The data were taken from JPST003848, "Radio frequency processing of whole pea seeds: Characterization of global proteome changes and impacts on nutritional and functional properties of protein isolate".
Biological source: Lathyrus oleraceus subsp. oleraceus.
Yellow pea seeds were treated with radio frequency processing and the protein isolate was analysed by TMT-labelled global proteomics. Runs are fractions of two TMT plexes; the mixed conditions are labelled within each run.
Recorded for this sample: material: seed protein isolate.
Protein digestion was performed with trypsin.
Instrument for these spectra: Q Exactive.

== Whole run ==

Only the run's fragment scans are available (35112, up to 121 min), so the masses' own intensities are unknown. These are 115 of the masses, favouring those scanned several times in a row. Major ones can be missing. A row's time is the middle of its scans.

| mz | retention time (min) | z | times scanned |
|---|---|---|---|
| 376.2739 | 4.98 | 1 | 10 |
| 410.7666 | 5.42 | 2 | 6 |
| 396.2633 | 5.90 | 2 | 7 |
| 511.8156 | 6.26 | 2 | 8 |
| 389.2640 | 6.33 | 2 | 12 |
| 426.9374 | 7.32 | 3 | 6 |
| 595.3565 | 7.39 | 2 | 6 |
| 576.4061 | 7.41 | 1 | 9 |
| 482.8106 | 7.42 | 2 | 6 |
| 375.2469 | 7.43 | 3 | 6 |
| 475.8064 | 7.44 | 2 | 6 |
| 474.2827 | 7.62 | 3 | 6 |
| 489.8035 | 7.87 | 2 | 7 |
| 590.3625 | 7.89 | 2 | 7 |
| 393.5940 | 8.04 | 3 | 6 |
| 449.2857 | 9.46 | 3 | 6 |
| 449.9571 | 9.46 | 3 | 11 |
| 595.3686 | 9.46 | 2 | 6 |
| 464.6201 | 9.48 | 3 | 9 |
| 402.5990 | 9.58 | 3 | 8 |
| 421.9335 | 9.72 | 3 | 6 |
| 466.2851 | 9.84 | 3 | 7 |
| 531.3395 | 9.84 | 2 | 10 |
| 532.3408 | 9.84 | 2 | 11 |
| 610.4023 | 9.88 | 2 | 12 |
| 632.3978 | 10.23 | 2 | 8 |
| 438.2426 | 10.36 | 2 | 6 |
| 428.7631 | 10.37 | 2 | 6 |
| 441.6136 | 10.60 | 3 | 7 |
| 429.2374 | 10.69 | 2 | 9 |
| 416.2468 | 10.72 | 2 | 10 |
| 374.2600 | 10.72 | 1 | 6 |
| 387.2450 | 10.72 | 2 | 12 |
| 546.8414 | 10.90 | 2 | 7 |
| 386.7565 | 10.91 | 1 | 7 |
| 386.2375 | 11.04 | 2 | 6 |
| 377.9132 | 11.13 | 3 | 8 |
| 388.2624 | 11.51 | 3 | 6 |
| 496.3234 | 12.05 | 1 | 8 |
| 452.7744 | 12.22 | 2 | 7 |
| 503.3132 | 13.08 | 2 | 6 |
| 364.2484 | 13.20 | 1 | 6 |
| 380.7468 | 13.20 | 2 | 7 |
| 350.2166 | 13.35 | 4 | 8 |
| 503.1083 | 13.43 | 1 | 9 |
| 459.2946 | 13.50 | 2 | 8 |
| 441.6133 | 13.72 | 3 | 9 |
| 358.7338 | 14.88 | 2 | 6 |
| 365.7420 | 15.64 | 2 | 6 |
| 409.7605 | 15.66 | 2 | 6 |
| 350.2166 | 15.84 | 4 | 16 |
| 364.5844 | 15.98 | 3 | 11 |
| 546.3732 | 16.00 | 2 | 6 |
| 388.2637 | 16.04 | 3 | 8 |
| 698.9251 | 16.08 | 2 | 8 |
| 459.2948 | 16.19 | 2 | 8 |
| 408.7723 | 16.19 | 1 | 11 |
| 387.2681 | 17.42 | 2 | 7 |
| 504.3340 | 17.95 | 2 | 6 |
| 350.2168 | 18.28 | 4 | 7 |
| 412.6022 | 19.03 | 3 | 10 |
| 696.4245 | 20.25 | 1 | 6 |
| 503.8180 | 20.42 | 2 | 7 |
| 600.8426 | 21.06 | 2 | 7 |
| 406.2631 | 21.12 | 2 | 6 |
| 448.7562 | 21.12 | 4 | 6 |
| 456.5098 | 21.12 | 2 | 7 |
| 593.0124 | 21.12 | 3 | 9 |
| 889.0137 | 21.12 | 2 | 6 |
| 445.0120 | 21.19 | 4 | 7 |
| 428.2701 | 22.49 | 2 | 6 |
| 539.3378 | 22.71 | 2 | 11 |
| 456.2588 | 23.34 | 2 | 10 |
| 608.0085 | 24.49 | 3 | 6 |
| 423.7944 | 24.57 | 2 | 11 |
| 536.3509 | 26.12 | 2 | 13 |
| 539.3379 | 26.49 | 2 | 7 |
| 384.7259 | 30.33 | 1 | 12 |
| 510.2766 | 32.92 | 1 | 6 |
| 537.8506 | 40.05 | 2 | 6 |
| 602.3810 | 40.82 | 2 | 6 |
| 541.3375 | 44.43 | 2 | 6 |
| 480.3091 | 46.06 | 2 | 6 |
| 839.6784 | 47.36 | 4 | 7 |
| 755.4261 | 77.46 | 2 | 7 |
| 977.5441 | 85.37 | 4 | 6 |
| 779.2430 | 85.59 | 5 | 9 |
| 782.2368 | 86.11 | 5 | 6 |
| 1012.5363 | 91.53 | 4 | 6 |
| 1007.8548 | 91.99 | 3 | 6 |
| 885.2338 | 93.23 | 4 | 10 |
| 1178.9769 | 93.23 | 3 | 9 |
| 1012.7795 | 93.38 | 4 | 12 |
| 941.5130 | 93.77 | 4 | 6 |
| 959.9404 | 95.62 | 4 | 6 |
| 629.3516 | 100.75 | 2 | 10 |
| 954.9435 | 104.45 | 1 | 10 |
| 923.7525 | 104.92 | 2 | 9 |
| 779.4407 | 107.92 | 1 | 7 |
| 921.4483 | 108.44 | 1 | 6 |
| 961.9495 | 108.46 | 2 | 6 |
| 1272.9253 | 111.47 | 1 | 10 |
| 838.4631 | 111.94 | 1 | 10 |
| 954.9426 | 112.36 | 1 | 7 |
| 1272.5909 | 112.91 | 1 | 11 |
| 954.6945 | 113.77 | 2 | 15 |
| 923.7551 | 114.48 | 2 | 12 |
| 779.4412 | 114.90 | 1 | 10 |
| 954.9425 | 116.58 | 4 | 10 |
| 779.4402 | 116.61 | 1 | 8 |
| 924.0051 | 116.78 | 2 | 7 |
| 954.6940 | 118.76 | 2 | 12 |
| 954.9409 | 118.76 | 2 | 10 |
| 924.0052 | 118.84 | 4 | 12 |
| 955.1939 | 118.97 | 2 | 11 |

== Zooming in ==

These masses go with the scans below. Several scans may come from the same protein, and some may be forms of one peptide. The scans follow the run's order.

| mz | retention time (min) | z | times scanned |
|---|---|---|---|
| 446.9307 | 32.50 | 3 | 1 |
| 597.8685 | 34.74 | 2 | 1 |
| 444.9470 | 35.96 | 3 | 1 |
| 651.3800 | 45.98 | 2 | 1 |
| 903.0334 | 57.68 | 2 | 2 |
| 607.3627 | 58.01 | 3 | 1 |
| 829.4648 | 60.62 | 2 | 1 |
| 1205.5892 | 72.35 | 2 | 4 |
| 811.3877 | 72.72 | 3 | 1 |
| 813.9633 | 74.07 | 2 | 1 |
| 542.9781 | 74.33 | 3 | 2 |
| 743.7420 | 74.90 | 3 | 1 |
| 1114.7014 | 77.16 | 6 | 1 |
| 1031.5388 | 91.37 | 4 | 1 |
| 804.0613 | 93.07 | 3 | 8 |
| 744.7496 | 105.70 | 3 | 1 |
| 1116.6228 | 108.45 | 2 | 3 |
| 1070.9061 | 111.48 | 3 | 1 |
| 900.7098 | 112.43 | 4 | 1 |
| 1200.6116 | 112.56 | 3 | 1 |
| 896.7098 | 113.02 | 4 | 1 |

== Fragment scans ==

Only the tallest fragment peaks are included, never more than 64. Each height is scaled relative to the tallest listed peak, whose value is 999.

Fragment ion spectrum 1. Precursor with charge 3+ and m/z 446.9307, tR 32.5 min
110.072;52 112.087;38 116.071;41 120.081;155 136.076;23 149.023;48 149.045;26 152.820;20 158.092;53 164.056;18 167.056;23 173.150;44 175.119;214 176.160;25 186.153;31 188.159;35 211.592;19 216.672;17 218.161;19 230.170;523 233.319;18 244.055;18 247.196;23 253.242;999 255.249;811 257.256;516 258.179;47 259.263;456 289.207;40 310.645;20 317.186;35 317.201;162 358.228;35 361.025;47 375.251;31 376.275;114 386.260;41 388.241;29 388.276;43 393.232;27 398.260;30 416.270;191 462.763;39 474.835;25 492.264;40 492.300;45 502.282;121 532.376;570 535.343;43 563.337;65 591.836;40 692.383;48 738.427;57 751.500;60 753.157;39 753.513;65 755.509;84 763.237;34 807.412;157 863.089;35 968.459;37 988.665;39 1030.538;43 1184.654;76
Candidate: (tmt)-SVFEDK(tmt)R
Match probability: 90%
Lower-ranked matches: -
Peak labels:
| m/z | ion |
|---|---|
| 532.376 | y2 |
| 230.170 | intact tag |
| 175.119 | y1 |
| 416.270 | b2 |
| 317.201 | b1 |
| 807.412 | b5 |
| 120.081 | imm F |
| 563.337 | b3 |
| 158.092 | y1-17 |
| 692.383 | b4 |
| 258.179 | y2-17^2 |
| 388.276 | a2 |
| 535.343 | a3 |
| 289.207 | a1 |
| 112.087 | imm R-17 |
| 398.260 | b2-18 |

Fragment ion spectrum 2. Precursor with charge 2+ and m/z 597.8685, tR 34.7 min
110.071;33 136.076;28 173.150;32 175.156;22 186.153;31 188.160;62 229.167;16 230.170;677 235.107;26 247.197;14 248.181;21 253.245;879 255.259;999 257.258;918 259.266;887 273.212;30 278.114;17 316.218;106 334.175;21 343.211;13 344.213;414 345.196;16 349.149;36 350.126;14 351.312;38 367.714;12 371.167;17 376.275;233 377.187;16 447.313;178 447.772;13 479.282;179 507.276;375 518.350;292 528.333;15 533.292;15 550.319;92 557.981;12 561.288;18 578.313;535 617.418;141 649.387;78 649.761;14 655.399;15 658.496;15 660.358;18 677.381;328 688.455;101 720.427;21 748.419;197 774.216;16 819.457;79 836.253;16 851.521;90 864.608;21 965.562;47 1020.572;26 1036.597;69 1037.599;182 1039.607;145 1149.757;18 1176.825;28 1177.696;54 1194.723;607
Candidate: (tmt)-NYAVAAK(tmt)
Match probability: 99%
Lower-ranked matches: -
Peak labels:
| m/z | ion |
|---|---|
| 230.170 | intact tag |
| 1194.723 | prec |
| 578.313 | b3 |
| 344.213 | b1 |
| 507.276 | b2 |
| 677.381 | b4 |
| 518.350 | y3 |
| 376.275 | y1 |
| 748.419 | b5 |
| 479.282 | a2 |
| 447.313 | y2 |
| 617.418 | y4 |
| 316.218 | a1 |
| 688.455 | y5 |
| 550.319 | a3 |
| 851.521 | y6 |
| 819.457 | b6 |
| 649.387 | a4 |
| 136.076 | imm Y |
| 334.175 | YAV internal |
| 720.427 | a5 |
| 660.358 | b4-17 |
| 561.288 | b3-17 |

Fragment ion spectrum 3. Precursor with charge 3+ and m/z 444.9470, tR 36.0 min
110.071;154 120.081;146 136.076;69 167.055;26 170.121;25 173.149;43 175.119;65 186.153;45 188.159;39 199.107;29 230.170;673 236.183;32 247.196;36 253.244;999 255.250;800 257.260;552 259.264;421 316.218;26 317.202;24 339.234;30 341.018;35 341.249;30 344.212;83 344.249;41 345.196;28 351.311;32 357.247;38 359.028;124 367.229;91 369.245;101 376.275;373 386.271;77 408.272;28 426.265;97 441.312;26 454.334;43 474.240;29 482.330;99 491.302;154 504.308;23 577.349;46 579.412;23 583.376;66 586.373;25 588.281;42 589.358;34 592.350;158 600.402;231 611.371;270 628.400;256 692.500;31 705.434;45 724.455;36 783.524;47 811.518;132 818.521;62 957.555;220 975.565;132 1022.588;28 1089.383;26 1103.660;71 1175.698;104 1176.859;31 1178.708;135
Candidate: (tmt)-RLEITDK(tmt)
Match probability: 98%
Lower-ranked matches: -
Peak labels:
| m/z | ion |
|---|---|
| 230.170 | intact tag |
| 376.275 | y1 |
| 611.371 | b3-17 |
| 628.400 | b3 |
| 600.402 | a3 |
| 957.555 | b6 |
| 592.350 | y3 |
| 491.302 | y2 |
| 482.330 | b2-17 |
| 344.212 | y4-18^2 |
| 386.271 | b1 |
| 705.434 | y4 |
| 724.455 | b4-17 |

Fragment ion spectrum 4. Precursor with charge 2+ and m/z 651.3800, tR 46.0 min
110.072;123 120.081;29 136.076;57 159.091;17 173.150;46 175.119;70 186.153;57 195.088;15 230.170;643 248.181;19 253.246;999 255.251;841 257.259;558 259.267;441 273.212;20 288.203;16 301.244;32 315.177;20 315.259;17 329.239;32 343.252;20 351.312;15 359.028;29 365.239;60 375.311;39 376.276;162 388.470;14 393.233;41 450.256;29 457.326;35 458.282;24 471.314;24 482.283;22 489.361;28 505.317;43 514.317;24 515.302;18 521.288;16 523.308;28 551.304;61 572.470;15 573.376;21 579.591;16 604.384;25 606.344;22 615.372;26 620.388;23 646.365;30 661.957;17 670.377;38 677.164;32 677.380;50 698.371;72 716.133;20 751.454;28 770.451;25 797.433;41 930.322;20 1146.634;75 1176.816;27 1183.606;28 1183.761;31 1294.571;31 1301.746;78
Candidate: (tmt)-YGTFVEK(tmt)
Match probability: 90%
Lower-ranked matches: -
Peak labels:
| m/z | ion |
|---|---|
| 230.170 | intact tag |
| 376.276 | y1 |
| 1301.746 | prec |
| 698.371 | b4 |
| 551.304 | b3 |
| 365.239 | a1 |
| 136.076 | imm Y |
| 505.317 | y2 |
| 797.433 | b5 |
| 393.233 | b1 |
| 670.377 | a4 |
| 120.081 | imm F |
| 450.256 | b2 |
| 751.454 | y4 |
| 523.308 | a3 |
| 604.384 | y3 |

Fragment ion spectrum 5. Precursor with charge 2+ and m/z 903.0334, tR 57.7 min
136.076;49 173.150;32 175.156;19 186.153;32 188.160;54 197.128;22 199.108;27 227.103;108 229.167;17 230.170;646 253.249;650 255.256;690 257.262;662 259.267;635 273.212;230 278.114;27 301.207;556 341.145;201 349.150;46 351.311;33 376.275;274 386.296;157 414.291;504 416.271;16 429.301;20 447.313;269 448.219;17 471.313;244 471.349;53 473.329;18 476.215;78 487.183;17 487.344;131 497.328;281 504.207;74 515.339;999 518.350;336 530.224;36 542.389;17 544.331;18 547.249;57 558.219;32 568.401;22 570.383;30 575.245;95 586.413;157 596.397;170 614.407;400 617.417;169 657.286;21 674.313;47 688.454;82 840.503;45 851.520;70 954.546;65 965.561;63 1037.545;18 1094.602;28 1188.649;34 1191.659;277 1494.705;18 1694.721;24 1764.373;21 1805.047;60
Against scan 2, the neutral mass is about 610.33 Da heavier. The peaks in common include that scan's y1, y2, y3, y4, y5 and y6. Moved by the same mass: that scan's b1 to 954.546 (b7 here), b3 to 1188.649 (b9 here).
Candidate: (tmt)-ALTVPQ(deam)NYAVAAK(tmt)
Match probability: 99%
Lower-ranked matches: -
Peak labels:
| m/z | ion |
|---|---|
| 515.339 | b3 |
| 230.170 | intact tag |
| 301.207 | b1 |
| 414.291 | b2 |
| 614.407 | b4 |
| 518.350 | y3 |
| 497.328 | b3-18 |
| 1191.659 | y9 |
| 376.275 | y1 |
| 447.313 | y2 |
| 273.212 | a1 |
| 341.145 | PQ(deam)N internal |
| 596.397 | b4-18 |
| 617.417 | y4 |
| 386.296 | a2 |
| 586.413 | a4 |
| 487.344 | a3 |
| 227.103 | PQ(deam) internal |
| 575.245 | PQ(deam)NYA internal |
| 688.454 | y5 |
| 504.207 | PQ(deam)NY internal |
| 851.520 | y6 |
| 954.546 | b7 |
| 965.561 | y7 |
| 1805.047 | prec |
| 136.076 | imm Y |
| 674.313 | PQ(deam)NYAV internal |
| 349.150 | NYA internal |
| 840.503 | b6 |
| 1188.649 | b9 |
| 1094.602 | y8 |
| 278.114 | NY internal |
| 199.108 | PQ(deam)-28 internal |
| 197.128 | VP internal |
| 429.301 | y2-18 |
| 448.219 | NYAV internal |

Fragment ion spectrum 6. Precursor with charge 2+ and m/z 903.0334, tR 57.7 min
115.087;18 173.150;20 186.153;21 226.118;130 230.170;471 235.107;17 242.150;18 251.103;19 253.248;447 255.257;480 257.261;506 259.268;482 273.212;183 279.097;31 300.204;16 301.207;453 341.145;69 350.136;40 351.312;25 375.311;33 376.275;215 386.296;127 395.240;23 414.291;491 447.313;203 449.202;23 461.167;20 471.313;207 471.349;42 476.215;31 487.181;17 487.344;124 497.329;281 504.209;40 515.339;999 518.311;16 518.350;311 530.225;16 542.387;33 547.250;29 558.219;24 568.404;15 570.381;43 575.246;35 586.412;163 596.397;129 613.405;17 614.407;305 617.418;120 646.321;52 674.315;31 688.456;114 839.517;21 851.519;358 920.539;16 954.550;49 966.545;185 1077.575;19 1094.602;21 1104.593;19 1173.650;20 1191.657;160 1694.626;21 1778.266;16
Same precursor as scan 5 and at about the same time. A modification may sit on another residue here, which would move the fragments between the two sites. Shared peaks include scan 5's y1, y2, y3, y4, y5, y6, y8 and y9.
Candidate: (tmt)-ALTVPQN(deam)YAVAAK(tmt)
Match probability: 99%
Lower-ranked matches: -
Peak labels:
| m/z | ion |
|---|---|
| 515.339 | b3 |
| 414.291 | b2 |
| 230.170 | intact tag |
| 301.207 | b1 |
| 851.519 | y6 |
| 518.350 | y3 |
| 614.407 | b4 |
| 497.329 | b3-18 |
| 376.275 | y1 |
| 447.313 | y2 |
| 966.545 | y7 |
| 273.212 | a1 |
| 586.412 | a4 |
| 1191.657 | y9 |
| 226.118 | PQ internal |
| 596.397 | b4-18 |
| 386.296 | a2 |
| 487.344 | a3 |
| 617.418 | y4 |
| 688.456 | y5 |
| 341.145 | PQN(deam) internal |
| 954.550 | b7 |
| 350.136 | N(deam)YA internal |
| 504.209 | PQN(deam)Y internal |
| 575.246 | PQN(deam)YA internal |
| 674.315 | PQN(deam)YAV internal |
| 279.097 | N(deam)Y internal |
| 449.202 | N(deam)YAV internal |
| 1094.602 | y8 |
| 839.517 | b6 |
| 1077.575 | y8-17 |
| 251.103 | N(deam)Y-28 internal |
| 242.150 | AVA internal |
| 235.107 | YA internal |

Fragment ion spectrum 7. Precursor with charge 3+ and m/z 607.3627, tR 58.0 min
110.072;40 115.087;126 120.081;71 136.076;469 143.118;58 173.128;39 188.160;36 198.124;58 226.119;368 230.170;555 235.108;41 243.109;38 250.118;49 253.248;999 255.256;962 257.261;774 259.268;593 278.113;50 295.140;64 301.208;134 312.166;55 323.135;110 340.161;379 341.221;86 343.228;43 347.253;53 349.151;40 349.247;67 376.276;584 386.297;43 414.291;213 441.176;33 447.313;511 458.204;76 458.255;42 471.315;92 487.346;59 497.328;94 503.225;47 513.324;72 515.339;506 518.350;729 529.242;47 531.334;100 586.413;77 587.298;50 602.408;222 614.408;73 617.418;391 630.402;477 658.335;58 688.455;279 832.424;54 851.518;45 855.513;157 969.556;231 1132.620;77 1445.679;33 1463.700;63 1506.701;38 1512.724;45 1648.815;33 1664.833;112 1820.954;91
Relative to scan 5, this peptide measures about 15.01 Da heavier. The peaks in common include scan 5's b3, b4, y1, y2, y3, y4, y5 and y6. Shifted by that mass: scan 5's b6 to 855.513, b7 to 969.556.
Candidate: (tmt)-ALTVP(ox)QNYAVAAK(tmt)
Match probability: 55%
Lower-ranked matches: -
Peak labels:
| m/z | ion |
|---|---|
| 518.350 | y3 |
| 376.276 | y1 |
| 230.170 | intact tag |
| 447.313 | y2 |
| 515.339 | b3 |
| 136.076 | imm Y |
| 617.418 | y4 |
| 688.455 | y5 |
| 969.556 | b7 |
| 414.291 | b2 |
| 855.513 | b6 |
| 301.208 | b1 |
| 497.328 | b3-18 |
| 1132.620 | b8 |
| 586.413 | a4 |
| 614.408 | b4 |
| 487.346 | a3 |
| 851.518 | y6 |
| 386.297 | a2 |
| 349.151 | NYA internal |

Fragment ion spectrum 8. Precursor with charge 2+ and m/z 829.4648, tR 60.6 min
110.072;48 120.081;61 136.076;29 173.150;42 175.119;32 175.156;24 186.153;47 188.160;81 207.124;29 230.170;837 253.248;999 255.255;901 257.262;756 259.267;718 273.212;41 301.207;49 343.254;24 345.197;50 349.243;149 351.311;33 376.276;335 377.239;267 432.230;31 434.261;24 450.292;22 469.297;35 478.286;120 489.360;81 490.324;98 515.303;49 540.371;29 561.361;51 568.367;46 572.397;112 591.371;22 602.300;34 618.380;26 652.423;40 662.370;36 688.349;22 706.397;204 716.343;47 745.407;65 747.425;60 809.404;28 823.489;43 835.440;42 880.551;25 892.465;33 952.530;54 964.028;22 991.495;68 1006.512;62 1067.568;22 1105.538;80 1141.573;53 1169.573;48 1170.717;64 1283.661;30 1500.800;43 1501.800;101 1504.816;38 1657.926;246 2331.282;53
Candidate: (tmt)-FTLDEGNYIK(tmt)
Match probability: 99%
Lower-ranked matches: -
Peak labels:
| m/z | ion |
|---|---|
| 230.170 | intact tag |
| 376.276 | y1 |
| 377.239 | b1 |
| 1657.926 | prec |
| 706.397 | b4 |
| 349.243 | a1 |
| 478.286 | b2 |
| 489.360 | y2 |
| 1006.512 | b7 |
| 120.081 | imm F |
| 952.530 | y6 |
| 1141.573 | a8 |
| 1169.573 | b8 |
| 823.489 | y5 |
| 835.440 | b5 |
| 652.423 | y3 |
| 892.465 | b6 |
| 136.076 | imm Y |
| 591.371 | b3 |
| 450.292 | a2 |

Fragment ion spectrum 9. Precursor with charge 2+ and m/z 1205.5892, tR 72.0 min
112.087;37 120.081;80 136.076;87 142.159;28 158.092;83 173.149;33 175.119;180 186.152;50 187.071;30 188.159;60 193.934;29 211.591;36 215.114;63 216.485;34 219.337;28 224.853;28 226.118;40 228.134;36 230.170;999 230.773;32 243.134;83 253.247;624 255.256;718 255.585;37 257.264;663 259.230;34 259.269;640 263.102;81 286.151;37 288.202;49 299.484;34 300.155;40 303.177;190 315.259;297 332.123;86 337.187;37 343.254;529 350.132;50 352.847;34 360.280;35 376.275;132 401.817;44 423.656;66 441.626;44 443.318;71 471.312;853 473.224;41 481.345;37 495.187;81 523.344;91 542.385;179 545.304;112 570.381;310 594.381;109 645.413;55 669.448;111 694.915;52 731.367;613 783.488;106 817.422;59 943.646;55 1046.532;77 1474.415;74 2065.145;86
Candidate: [+229.1629]-LQVVNC[+45.9877]NGNTVFDGELEAGR
Match probability: 90%
Lower-ranked matches: -
Peak labels:
| m/z | ion |
|---|---|
| 230.170 | intact tag |
| 471.312 | b2 |
| 731.367 | y7 |
| 343.254 | b1 |
| 570.381 | b3 |
| 315.259 | a1 |
| 303.177 | y3 |
| 175.119 | y1 |
| 542.385 | a3 |
| 545.304 | y5 |
| 669.448 | b4 |
| 783.488 | b5 |
| 158.092 | y1-17 |
| 120.081 | imm F |
| 1046.532 | b7 |
| 443.318 | a2 |
| 215.114 | y2-17 |
| 300.155 | GEL internal |
| 286.151 | y3-17 |
| 112.087 | imm R-17 |

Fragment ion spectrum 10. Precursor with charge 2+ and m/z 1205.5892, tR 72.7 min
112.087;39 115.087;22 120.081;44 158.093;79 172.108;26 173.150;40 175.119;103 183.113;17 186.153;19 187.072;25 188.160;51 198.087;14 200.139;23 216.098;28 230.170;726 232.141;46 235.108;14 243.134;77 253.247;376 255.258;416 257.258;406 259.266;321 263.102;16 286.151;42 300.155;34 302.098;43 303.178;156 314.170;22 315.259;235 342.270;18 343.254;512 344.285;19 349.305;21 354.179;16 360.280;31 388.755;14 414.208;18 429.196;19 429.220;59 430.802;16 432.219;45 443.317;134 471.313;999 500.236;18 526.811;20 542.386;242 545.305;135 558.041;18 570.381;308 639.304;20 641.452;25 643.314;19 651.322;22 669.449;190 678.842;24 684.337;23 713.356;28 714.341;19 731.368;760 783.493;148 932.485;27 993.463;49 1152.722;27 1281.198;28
The same precursor as scan 9. The peaks in common include scan 9's b2, b3, b4, b5, y1, y3, y5 and y7.
Candidate: [+229.1629]-LQVVNC[+45.9877]NGNTVFDGELEAGR
Match probability: 90%
Lower-ranked matches: -
Peak labels:
| m/z | ion |
|---|---|
| 471.313 | b2 |
| 731.368 | y7 |
| 230.170 | intact tag |
| 343.254 | b1 |
| 570.381 | b3 |
| 542.386 | a3 |
| 315.259 | a1 |
| 669.449 | b4 |
| 303.178 | y3 |
| 783.493 | b5 |
| 545.305 | y5 |
| 443.317 | a2 |
| 175.119 | y1 |
| 158.093 | y1-17 |
| 243.134 | EL internal |
| 993.463 | y9 |
| 232.141 | y2 |
| 432.219 | y4 |
| 120.081 | imm F |
| 302.098 | DGE internal |
| 286.151 | y3-17 |
| 112.087 | imm R-17 |
| 300.155 | GEL internal |
| 216.098 | NT internal |
| 713.356 | y7-18 |
| 932.485 | b6 |
| 187.072 | GE internal |
| 641.452 | a4 |
| 314.170 | LEA internal |
| 714.341 | y7-17 |
| 429.196 | GELE internal |
| 414.208 | y4-18 |
| 263.102 | FD internal |
| 198.087 | NT-18 internal |
| 235.108 | FD-28 internal |

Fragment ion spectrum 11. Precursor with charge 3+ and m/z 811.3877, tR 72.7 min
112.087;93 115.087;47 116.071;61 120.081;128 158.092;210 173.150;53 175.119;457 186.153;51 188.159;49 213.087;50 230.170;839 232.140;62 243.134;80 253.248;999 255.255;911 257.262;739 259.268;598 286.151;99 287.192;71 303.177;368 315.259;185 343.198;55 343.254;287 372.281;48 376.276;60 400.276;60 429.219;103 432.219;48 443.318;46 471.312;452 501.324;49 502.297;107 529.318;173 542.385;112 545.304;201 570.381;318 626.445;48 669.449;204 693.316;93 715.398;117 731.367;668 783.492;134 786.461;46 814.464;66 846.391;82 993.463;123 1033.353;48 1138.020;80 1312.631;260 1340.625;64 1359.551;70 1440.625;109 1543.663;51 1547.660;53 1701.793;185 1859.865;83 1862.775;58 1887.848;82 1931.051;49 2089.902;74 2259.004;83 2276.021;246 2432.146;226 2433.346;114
Candidate: none found

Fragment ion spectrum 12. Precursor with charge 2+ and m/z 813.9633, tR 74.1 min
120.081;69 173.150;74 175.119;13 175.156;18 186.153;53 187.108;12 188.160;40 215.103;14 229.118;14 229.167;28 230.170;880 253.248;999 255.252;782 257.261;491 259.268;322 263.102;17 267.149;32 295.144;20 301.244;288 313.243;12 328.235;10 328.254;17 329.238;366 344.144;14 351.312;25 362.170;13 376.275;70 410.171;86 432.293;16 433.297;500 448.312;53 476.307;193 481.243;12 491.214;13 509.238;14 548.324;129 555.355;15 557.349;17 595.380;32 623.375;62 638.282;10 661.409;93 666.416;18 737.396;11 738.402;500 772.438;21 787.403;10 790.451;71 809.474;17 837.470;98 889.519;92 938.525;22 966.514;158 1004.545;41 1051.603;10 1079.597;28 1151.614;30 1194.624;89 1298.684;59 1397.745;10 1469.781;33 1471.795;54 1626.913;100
Candidate: (tmt)-VFFDVEIDGK(tmt)
Match probability: 99%
Lower-ranked matches: -
Peak labels:
| m/z | ion |
|---|---|
| 230.170 | intact tag |
| 433.297 | y2 |
| 738.402 | b4 |
| 329.238 | b1 |
| 301.244 | a1 |
| 476.307 | b2 |
| 966.514 | b6 |
| 548.324 | y3 |
| 1626.913 | prec |
| 837.470 | b5 |
| 661.409 | y4 |
| 889.519 | y6 |
| 1194.624 | b8 |
| 410.171 | FFD internal |
| 790.451 | y5 |
| 376.275 | y1 |
| 120.081 | imm F |
| 623.375 | b3 |
| 1298.684 | y9 |
| 448.312 | a2 |
| 1004.545 | y7 |
| 595.380 | a3 |
| 267.149 | FF-28 internal |
| 1151.614 | y8 |
| 1079.597 | b7 |
| 938.525 | a6 |
| 772.438 | y5-18 |
| 295.144 | FF internal |
| 263.102 | FD internal |
| 809.474 | a5 |
| 229.118 | VE internal |
| 344.144 | DVE internal |
| 215.103 | DV internal |
| 509.238 | FFDV internal |
| 362.170 | FDV internal |
| 491.214 | FDVE internal |
| 187.108 | DV-28 internal |
| 1051.603 | a7 |

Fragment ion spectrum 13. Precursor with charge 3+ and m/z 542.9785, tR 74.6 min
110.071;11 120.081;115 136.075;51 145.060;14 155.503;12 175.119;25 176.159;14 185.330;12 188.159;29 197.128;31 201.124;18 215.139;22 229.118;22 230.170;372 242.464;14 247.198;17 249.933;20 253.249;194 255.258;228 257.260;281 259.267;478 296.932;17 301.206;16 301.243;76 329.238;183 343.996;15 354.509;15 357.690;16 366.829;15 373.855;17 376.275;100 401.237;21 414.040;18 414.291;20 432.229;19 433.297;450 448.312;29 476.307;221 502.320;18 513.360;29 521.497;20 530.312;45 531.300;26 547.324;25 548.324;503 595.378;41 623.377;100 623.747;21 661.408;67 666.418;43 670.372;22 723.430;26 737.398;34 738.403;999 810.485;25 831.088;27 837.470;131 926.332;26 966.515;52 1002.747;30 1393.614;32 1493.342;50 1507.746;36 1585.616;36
Same neutral mass as scan 12, at another charge. The peaks in common include that scan's b3, b4, b5, b6, y1, y2, y3 and y4.
Candidate: (tmt)-VFFDVEIDGK(tmt)
Match probability: 99%
Lower-ranked matches: -
Peak labels:
| m/z | ion |
|---|---|
| 738.403 | b4 |
| 548.324 | y3 |
| 433.297 | y2 |
| 230.170 | intact tag |
| 476.307 | b2 |
| 329.238 | b1 |
| 837.470 | b5 |
| 120.081 | imm F |
| 623.377 | b3 |
| 376.275 | y1 |
| 301.243 | a1 |
| 661.408 | y4 |
| 966.515 | b6 |
| 530.312 | y3-18 |
| 595.378 | a3 |
| 448.312 | a2 |
| 531.300 | y3-17 |
| 229.118 | VE internal |
| 201.124 | VE-28 internal |

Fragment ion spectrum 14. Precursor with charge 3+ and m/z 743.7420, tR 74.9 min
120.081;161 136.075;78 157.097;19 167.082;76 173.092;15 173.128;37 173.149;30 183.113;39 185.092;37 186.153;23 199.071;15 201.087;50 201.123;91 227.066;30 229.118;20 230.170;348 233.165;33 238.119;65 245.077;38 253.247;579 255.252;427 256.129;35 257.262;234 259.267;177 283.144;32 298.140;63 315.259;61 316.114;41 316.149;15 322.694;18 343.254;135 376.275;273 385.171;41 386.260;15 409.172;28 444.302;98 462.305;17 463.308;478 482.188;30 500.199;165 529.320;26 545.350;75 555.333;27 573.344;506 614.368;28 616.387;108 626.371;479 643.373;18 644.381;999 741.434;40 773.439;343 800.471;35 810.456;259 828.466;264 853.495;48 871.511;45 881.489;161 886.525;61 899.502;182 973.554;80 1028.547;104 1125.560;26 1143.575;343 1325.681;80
Candidate: (tmt)-ITEAPSAEDLSLFYSK(tmt)
Match probability: 99%
Lower-ranked matches: -
Peak labels:
| m/z | ion |
|---|---|
| 644.381 | b4 |
| 573.344 | b3 |
| 626.371 | y3 |
| 463.308 | y2 |
| 230.170 | intact tag |
| 1143.575 | b9 |
| 773.439 | y4 |
| 376.275 | y1 |
| 828.466 | b6 |
| 810.456 | b6-18 |
| 899.502 | b7 |
| 500.199 | PSAED internal |
| 120.081 | imm F |
| 881.489 | b7-18 |
| 343.254 | b1 |
| 616.387 | a4 |
| 1028.547 | b8 |
| 444.302 | b2 |
| 201.123 | LS internal |
| 1325.681 | b11-18 |
| 973.554 | y6 |
| 136.075 | imm Y |
| 167.082 | PS-18 internal |
| 545.350 | a3 |
| 238.119 | APS-18 internal |
| 298.140 | EAP internal |
| 315.259 | a1 |
| 886.525 | y5 |
| 201.087 | EA internal |
| 871.511 | a7 |
| 385.171 | EAPS internal |
| 316.114 | AED internal |
| 741.434 | b5 |
| 183.113 | LS-18 internal |
| 245.077 | ED internal |
| 173.128 | LS-28 internal |
| 185.092 | PS internal |
| 800.471 | a6 |
| 256.129 | APS internal |
| 227.066 | ED-18 internal |
| 555.333 | b3-18 |
| 1125.560 | b9-18 |
| 229.118 | DL internal |
| 157.097 | PS-28 internal |
| 173.092 | EA-28 internal |
| 316.149 | DLS internal |

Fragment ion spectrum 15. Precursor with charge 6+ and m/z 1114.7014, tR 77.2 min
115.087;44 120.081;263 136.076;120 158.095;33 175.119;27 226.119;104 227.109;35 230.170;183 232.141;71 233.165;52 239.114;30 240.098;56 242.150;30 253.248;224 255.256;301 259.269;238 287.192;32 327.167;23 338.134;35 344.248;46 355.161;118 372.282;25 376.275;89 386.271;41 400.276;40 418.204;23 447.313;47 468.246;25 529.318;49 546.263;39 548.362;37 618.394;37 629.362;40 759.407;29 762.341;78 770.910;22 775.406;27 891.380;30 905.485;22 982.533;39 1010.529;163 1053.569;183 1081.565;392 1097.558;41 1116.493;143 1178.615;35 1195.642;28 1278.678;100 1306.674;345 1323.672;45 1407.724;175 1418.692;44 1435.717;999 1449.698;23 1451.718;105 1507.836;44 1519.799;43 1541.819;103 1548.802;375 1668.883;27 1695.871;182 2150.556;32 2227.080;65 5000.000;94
Candidate: unidentified

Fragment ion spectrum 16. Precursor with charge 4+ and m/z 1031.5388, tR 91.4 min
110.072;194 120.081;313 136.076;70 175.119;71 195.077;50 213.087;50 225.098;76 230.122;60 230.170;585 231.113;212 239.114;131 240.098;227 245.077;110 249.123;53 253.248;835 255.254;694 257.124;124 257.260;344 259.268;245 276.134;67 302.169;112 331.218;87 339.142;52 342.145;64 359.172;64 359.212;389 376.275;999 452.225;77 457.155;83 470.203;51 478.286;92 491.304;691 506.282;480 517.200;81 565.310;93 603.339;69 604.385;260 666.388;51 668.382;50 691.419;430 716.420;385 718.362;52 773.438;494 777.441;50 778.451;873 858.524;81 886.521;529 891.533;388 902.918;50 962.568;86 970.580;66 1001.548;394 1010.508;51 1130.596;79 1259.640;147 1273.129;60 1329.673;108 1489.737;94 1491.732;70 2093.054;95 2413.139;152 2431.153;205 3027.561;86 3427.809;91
Candidate: (tmt)-EFPLGIDEETEQQYALHSNLLQQFTAISSIDK(tmt)
Match probability: 99%
Lower-ranked matches: -
Peak labels:
| m/z | ion |
|---|---|
| 376.275 | y1 |
| 778.451 | y5 |
| 491.304 | y2 |
| 230.170 | intact tag |
| 886.521 | b6 |
| 773.438 | b5 |
| 506.282 | b2 |
| 691.419 | y4 |
| 1001.548 | b7 |
| 359.212 | b1 |
| 891.533 | y6 |
| 716.420 | b4 |
| 120.081 | imm F |
| 604.385 | y3 |
| 231.113 | FT-18 internal |
| 2431.153 | b19 |
| 110.072 | imm H |
| 2413.139 | b19-18 |
| 1259.640 | b9 |
| 257.124 | QQ internal |
| 245.077 | DE internal |
| 2093.054 | b16 |
| 1489.737 | b11 |
| 478.286 | a2 |
| 331.218 | a1 |
| 962.568 | y7 |
| 858.524 | a6 |
| 1130.596 | b8 |
| 452.225 | LHSN internal |
| 225.098 | HS internal |
| 136.076 | imm Y |
| 603.339 | b3 |
| 276.134 | QF internal |
| 249.123 | FT internal |
| 339.142 | HSN internal |

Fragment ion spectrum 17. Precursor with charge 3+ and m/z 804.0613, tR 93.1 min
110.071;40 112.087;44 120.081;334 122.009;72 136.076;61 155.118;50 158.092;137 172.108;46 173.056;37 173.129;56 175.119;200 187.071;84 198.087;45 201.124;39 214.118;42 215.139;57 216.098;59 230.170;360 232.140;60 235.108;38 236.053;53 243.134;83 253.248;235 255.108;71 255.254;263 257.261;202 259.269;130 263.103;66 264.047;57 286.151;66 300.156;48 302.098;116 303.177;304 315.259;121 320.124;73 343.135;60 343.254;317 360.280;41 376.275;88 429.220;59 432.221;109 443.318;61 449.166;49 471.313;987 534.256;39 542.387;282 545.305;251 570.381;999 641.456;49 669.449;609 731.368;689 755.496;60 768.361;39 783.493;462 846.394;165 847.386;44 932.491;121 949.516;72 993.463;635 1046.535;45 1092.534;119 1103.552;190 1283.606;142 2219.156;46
The same neutral mass as scan 9, at another charge, but 21 min later. Recurring here: that scan's b3, b4, b5, b7, y1, y3, y5 and y7.
Candidate: [+229.1629]-LQVVNC[+45.9877]NGNTVFDGELEAGR
Match probability: 90%
Lower-ranked matches: -
Peak labels:
| m/z | ion |
|---|---|
| 570.381 | b3 |
| 471.313 | b2 |
| 731.368 | y7 |
| 993.463 | y9 |
| 669.449 | b4 |
| 783.493 | b5 |
| 230.170 | intact tag |
| 120.081 | imm F |
| 343.254 | b1 |
| 303.177 | y3 |
| 542.387 | a3 |
| 545.305 | y5 |
| 175.119 | y1 |
| 1103.552 | b8 |
| 846.394 | y8 |
| 158.092 | y1-17 |
| 932.491 | b6 |
| 315.259 | a1 |
| 1092.534 | y10 |
| 302.098 | DGE internal |
| 432.221 | y4 |
| 187.071 | GE internal |
| 243.134 | EL internal |
| 320.124 | FDG internal |
| 263.103 | FD internal |
| 286.151 | y3-17 |
| 443.318 | a2 |
| 755.496 | a5 |
| 232.140 | y2 |
| 216.098 | NT internal |
| 264.047 | NC[+45.9877] internal |
| 215.139 | EL-28 internal |
| 173.129 | TV-28 internal |
| 236.053 | NC[+45.9877]-28 internal |
| 641.456 | a4 |
| 449.166 | FDGE internal |
| 300.156 | GEL internal |
| 1046.535 | b7 |
| 198.087 | NT-18 internal |
| 112.087 | imm R-17 |
| 214.118 | VN internal |
| 201.124 | TV internal |
| 235.108 | FD-28 internal |
| 173.056 | DG internal |

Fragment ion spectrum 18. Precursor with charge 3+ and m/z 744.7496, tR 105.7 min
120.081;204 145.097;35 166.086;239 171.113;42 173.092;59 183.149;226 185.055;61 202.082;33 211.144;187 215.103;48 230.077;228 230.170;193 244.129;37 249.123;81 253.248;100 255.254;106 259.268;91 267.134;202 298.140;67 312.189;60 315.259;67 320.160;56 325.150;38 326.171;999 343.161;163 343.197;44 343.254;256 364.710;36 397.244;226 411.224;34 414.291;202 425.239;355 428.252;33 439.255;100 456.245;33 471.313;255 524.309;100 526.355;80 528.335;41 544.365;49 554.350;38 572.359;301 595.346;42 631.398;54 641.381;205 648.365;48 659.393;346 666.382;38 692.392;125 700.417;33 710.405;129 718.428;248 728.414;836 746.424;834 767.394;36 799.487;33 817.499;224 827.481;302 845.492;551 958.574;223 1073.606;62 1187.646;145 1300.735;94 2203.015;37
Candidate: (tmt)-LAGTSSVINDLPLDVVAATF
Match probability: 99%
Lower-ranked matches: -
Peak labels:
| m/z | ion |
|---|---|
| 326.171 | DLP internal |
| 728.414 | b6-18 |
| 746.424 | b6 |
| 845.492 | b7 |
| 425.239 | PLDV internal |
| 659.393 | b5 |
| 827.481 | b7-18 |
| 572.359 | b4 |
| 343.254 | b1 |
| 471.313 | b3 |
| 718.428 | a6 |
| 166.086 | y1 |
| 230.077 | ND internal |
| 183.149 | LP-28 internal |
| 817.499 | a7 |
| 958.574 | b8 |
| 641.381 | b5-18 |
| 120.081 | imm F |
| 267.134 | y2 |
| 414.291 | b2 |
| 230.170 | intact tag |
| 211.144 | LP internal |
| 343.161 | IND internal |
| 1187.646 | b10 |
| 524.309 | PLDVV internal |
| 439.255 | DLPL internal |
| 1300.735 | b11 |
| 249.123 | y2-18 |
| 315.259 | a1 |
| 173.092 | AT internal |
| 320.160 | y3-18 |
| 631.398 | a5 |
| 544.365 | a4 |
| 215.103 | DV internal |
| 343.197 | VAAT internal |
| 595.346 | PLDVVA internal |
| 171.113 | VA internal |
| 554.350 | b4-18 |
| 244.129 | AAT internal |
| 145.097 | AT-28 internal |
| 202.082 | ND-28 internal |
| 456.245 | INDL internal |

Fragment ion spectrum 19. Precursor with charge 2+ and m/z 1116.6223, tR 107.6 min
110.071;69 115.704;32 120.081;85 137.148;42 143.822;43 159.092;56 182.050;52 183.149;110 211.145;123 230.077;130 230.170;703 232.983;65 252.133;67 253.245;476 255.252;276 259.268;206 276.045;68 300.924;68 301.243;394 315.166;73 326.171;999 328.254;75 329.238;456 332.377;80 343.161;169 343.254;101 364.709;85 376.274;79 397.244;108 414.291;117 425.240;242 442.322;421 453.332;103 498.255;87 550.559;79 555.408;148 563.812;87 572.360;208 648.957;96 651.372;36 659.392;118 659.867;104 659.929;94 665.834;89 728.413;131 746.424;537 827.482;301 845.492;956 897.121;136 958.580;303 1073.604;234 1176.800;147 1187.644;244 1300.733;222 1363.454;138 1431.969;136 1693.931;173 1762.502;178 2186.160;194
Same neutral mass as scan 18, at another charge, but 2 min later. The peaks in common include that scan's b2, b4, b5, b6, b7, b8, b10 and b11.
Candidate: (tmt)-LAGTSSVINDLPLDVVAATF
Match probability: 90%
Lower-ranked matches: -
Peak labels:
| m/z | ion |
|---|---|
| 326.171 | DLP internal |
| 845.492 | b7 |
| 230.170 | intact tag |
| 746.424 | b6 |
| 958.580 | b8 |
| 827.482 | b7-18 |
| 1187.644 | b10 |
| 425.240 | PLDV internal |
| 1300.733 | b11 |
| 572.360 | b4 |
| 343.161 | IND internal |
| 728.413 | b6-18 |
| 659.392 | b5 |
| 414.291 | b2 |
| 343.254 | b1 |
| 120.081 | imm F |

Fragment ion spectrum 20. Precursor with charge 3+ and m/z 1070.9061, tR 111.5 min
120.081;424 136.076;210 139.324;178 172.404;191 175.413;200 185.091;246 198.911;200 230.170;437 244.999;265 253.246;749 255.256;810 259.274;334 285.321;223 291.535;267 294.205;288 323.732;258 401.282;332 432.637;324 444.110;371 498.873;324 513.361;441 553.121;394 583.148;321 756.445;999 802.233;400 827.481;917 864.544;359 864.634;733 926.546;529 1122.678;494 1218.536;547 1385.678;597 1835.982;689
Candidate: (tmt)-GLLQDAVTDLSNALEVSPDDDIIGELLR
Match probability: 60%
Lower-ranked matches: -
Peak labels:
| m/z | ion |
|---|---|
| 756.445 | b5 |
| 827.481 | b6 |
| 926.546 | b7 |
| 513.361 | b3 |
| 230.170 | intact tag |
| 401.282 | y3 |

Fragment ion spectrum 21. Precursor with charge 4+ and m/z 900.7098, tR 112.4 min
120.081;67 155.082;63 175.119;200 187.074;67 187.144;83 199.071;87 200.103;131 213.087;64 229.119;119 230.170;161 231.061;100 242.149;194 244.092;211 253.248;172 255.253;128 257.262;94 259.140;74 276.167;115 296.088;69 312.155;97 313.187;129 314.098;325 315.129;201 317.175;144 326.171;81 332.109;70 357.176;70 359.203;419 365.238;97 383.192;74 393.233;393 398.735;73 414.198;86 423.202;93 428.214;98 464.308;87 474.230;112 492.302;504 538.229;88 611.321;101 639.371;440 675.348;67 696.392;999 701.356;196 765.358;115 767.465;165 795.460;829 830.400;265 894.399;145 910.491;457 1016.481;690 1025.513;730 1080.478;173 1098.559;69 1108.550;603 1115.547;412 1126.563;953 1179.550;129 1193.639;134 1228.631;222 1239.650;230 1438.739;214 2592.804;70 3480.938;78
Candidate: (tmt)-YVFGVDDTLQALDAGAVETLIVWENLDM(ox)TR
Match probability: 99%
Lower-ranked matches: -
Peak labels:
| m/z | ion |
|---|---|
| 696.392 | b4 |
| 1126.563 | b8 |
| 795.460 | b5 |
| 1025.513 | b7 |
| 1016.481 | y18-17^2 |
| 1108.550 | b8-18 |
| 492.302 | b2 |
| 910.491 | b6 |
| 639.371 | b3 |
| 359.203 | y3-64 |
| 1115.547 | y9-64 |
| 393.233 | b1 |
| 314.098 | DDT-18 internal |
| 830.400 | y7-64 |
| 1239.650 | b9 |
| 1228.631 | y22-18^2 |
| 1438.739 | b11 |
| 244.092 | EN internal |
| 315.129 | DAGA internal |
| 175.119 | y1 |
| 701.356 | y6-64 |
| 242.149 | LQ internal |
| 1080.478 | y8 |
| 767.465 | a5 |
| 230.170 | intact tag |
| 894.399 | y7 |
| 200.103 | QA internal |
| 313.187 | LQA internal |
| 1179.550 | y9 |
| 229.119 | LD internal |
| 765.358 | y6 |
| 276.167 | y2 |
| 474.230 | y4-64 |
| 231.061 | DD internal |
| 428.214 | QALD internal |
| 365.238 | a1 |
| 423.202 | y3 |
| 538.229 | y4 |
| 464.308 | a2 |
| 259.140 | y2-17 |
| 357.176 | ENL internal |
| 332.109 | DDT internal |
| 120.081 | imm F |

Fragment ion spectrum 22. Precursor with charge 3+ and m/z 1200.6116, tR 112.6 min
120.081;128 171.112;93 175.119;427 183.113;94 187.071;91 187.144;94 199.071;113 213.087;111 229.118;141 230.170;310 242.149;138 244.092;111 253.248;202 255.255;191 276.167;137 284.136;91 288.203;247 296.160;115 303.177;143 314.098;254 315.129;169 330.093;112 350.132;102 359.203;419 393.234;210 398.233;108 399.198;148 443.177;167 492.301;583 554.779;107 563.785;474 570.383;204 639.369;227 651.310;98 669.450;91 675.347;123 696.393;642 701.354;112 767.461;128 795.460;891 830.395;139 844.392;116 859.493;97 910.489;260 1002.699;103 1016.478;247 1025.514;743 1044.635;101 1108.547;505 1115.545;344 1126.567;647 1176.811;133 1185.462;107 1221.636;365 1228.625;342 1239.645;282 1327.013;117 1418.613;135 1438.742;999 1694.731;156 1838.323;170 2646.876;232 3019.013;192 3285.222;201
The same neutral mass as scan 21, at another charge and at about the same time. Shared peaks include that scan's b5, b6, b7, b8, b9, b11, y1 and y2.
Candidate: (tmt)-YVFGVDDTLQALDAGAVETLIVWENLDM(ox)TR
Match probability: 90%
Lower-ranked matches: -
Peak labels:
| m/z | ion |
|---|---|
| 1438.742 | b11 |
| 795.460 | b5 |
| 1025.514 | b7 |
| 1126.567 | b8 |
| 696.393 | b4 |
| 492.301 | b2 |
| 1108.547 | b8-18 |
| 175.119 | y1 |
| 359.203 | y3-64 |
| 1221.636 | b9-18 |
| 1115.545 | y9-64 |
| 1228.625 | y22-18^2 |
| 230.170 | intact tag |
| 1239.645 | b9 |
| 910.489 | b6 |
| 1016.478 | y8-64 |
| 639.369 | b3 |
| 393.234 | b1 |
| 315.129 | DAGA internal |
| 229.118 | LD internal |
| 830.395 | y7-64 |
| 242.149 | LQ internal |
| 276.167 | y2 |
| 767.461 | a5 |
| 120.081 | imm F |
| 701.354 | y6-64 |
| 244.092 | EN internal |
| 651.310 | y5 |
| 171.112 | AV internal |
| 187.071 | DA internal |

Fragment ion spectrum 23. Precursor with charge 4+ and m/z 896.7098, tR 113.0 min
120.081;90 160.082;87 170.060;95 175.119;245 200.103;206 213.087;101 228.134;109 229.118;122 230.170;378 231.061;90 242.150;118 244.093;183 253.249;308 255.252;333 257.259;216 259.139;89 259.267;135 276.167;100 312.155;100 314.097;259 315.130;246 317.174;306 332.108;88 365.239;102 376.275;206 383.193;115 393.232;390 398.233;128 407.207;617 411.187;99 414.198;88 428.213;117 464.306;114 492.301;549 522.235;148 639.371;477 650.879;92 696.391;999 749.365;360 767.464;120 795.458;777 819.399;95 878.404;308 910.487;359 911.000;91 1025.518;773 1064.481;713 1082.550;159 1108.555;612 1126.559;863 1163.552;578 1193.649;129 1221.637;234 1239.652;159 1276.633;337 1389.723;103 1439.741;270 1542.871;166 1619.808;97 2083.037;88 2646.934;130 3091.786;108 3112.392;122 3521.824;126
Compared with scan 21, the neutral mass is about 16.00 Da lighter. The peaks in common include that scan's b4, b5, b6, b7, b8, b9, y1 and y2. Moved by the same mass: that scan's y3 to 407.207, y4 to 522.235, y6 to 749.365, y7 to 878.404, y8 to 1064.481.
Candidate: (tmt)-YVFGVDDTLQALDAGAVETLIVWENLDMTR
Match probability: 99%
Lower-ranked matches: -
Peak labels:
| m/z | ion |
|---|---|
| 696.391 | b4 |
| 1126.559 | b8 |
| 795.458 | b5 |
| 1025.518 | b7 |
| 1064.481 | y8 |
| 407.207 | y3 |
| 1108.555 | b8-18 |
| 1163.552 | y9 |
| 492.301 | b2 |
| 639.371 | b3 |
| 393.232 | b1 |
| 230.170 | intact tag |
| 749.365 | y6 |
| 910.487 | b6 |
| 1276.633 | y10 |
| 878.404 | y7 |
| 314.097 | DDT-18 internal |
| 315.130 | DAGA internal |
| 175.119 | y1 |
| 1221.637 | b9-18 |
| 200.103 | QA internal |
| 244.093 | EN internal |
| 1239.652 | b9 |
| 522.235 | y4 |
| 229.118 | LD internal |
| 767.464 | a5 |
| 242.150 | LQ internal |
| 428.213 | QALD internal |
| 464.306 | a2 |
| 228.134 | NL internal |
| 1389.723 | y11 |
| 365.239 | a1 |
| 276.167 | y2 |
| 1619.808 | y13 |
| 231.061 | DD internal |
| 120.081 | imm F |
| 259.139 | y2-17 |
| 332.108 | DDT internal |

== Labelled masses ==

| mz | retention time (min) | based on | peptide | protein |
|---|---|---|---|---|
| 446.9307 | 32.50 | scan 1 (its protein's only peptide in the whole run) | (tmt)-SVFEDK(tmt)R | GS catalytic domain-containing protein (A0A9D4W6A2) (rests on one peptide) |
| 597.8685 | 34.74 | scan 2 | (tmt)-NYAVAAK(tmt) | LEGA (or a close relative) |
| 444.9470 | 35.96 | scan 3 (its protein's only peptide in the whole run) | (tmt)-RLEITDK(tmt) | Glucosamine 6-phosphate N-acetyltransferase (A0A9D5B071) (rests on one peptide) |
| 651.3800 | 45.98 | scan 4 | (tmt)-YGTFVEK(tmt) | acylaminoacyl-peptidase (A0A9D5A9E3) |
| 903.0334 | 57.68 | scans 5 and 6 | (tmt)-ALTVPQN(deam)YAVAAK(tmt) | LEGA (or a close relative) |
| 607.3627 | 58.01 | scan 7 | (tmt)-ALTVP(ox)QNYAVAAK(tmt) (uncertain) | LEGA (or a close relative), if the peptide is right |
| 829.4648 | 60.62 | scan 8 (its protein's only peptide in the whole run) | (tmt)-FTLDEGNYIK(tmt) | Acireductone dioxygenase (A0A9D4WFT0) (rests on one peptide) |
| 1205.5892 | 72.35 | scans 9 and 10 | [+229.1629]-LQVVNC[+45.9877]NGNTVFDGELEAGR | LEGA (or a close relative) |
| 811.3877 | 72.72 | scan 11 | unassigned | - |
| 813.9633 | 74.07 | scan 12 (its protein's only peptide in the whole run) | (tmt)-VFFDVEIDGK(tmt) | Peptidyl-prolyl cis-trans isomerase (A0A9D4WVJ0) (rests on one peptide) |
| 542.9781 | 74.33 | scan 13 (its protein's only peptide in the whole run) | (tmt)-VFFDVEIDGK(tmt) | Peptidyl-prolyl cis-trans isomerase (A0A9D4WVJ0) (rests on one peptide) |
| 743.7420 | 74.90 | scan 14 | (tmt)-ITEAPSAEDLSLFYSK(tmt) | acylaminoacyl-peptidase (A0A9D5A9E3) |
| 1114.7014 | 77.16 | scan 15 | unassigned | - |
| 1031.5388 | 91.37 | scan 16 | (tmt)-EFPLGIDEETEQQYALHSNLLQQFTAISSIDK(tmt) | acylaminoacyl-peptidase (A0A9D5A9E3) |
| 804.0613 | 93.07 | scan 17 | [+229.1629]-LQVVNC[+45.9877]NGNTVFDGELEAGR | LEGA (or a close relative) |
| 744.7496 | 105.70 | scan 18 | (tmt)-LAGTSSVINDLPLDVVAATF | LEGA (or a close relative) |
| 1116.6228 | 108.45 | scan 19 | (tmt)-LAGTSSVINDLPLDVVAATF | LEGA (or a close relative) |
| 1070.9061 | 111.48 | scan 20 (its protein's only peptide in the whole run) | (tmt)-GLLQDAVTDLSNALEVSPDDDIIGELLR (uncertain) | Outer envelope protein 61 (A0A9D4VWT2), if the peptide is right (rests on one peptide) |
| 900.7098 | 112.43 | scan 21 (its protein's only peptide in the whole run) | (tmt)-YVFGVDDTLQALDAGAVETLIVWENLDM(ox)TR | Ethylene-responsive transcription factor 13 (A0A9D5BKB0) (rests on one peptide) |
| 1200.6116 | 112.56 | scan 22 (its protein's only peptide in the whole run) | (tmt)-YVFGVDDTLQALDAGAVETLIVWENLDM(ox)TR | Ethylene-responsive transcription factor 13 (A0A9D5BKB0) (rests on one peptide) |
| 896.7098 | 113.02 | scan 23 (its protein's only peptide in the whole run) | (tmt)-YVFGVDDTLQALDAGAVETLIVWENLDMTR | Ethylene-responsive transcription factor 13 (A0A9D5BKB0) (rests on one peptide) |

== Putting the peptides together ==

- Scans 2, 5, 6, 9, 10, 17, 18 and 19: 4 peptides of Legumin A (LEGA, P02857). These scans cover residues 413-445 and 467-486 of its 517 residues. Each could also come from a close relative. Scan 7 may belong here too.
- Scans 4, 14 and 16: 3 peptides of acylaminoacyl-peptidase (KIW84_063256, A0A9D5A9E3). These scans cover residues 63-94, 512-518 and 730-745 of its 822 residues.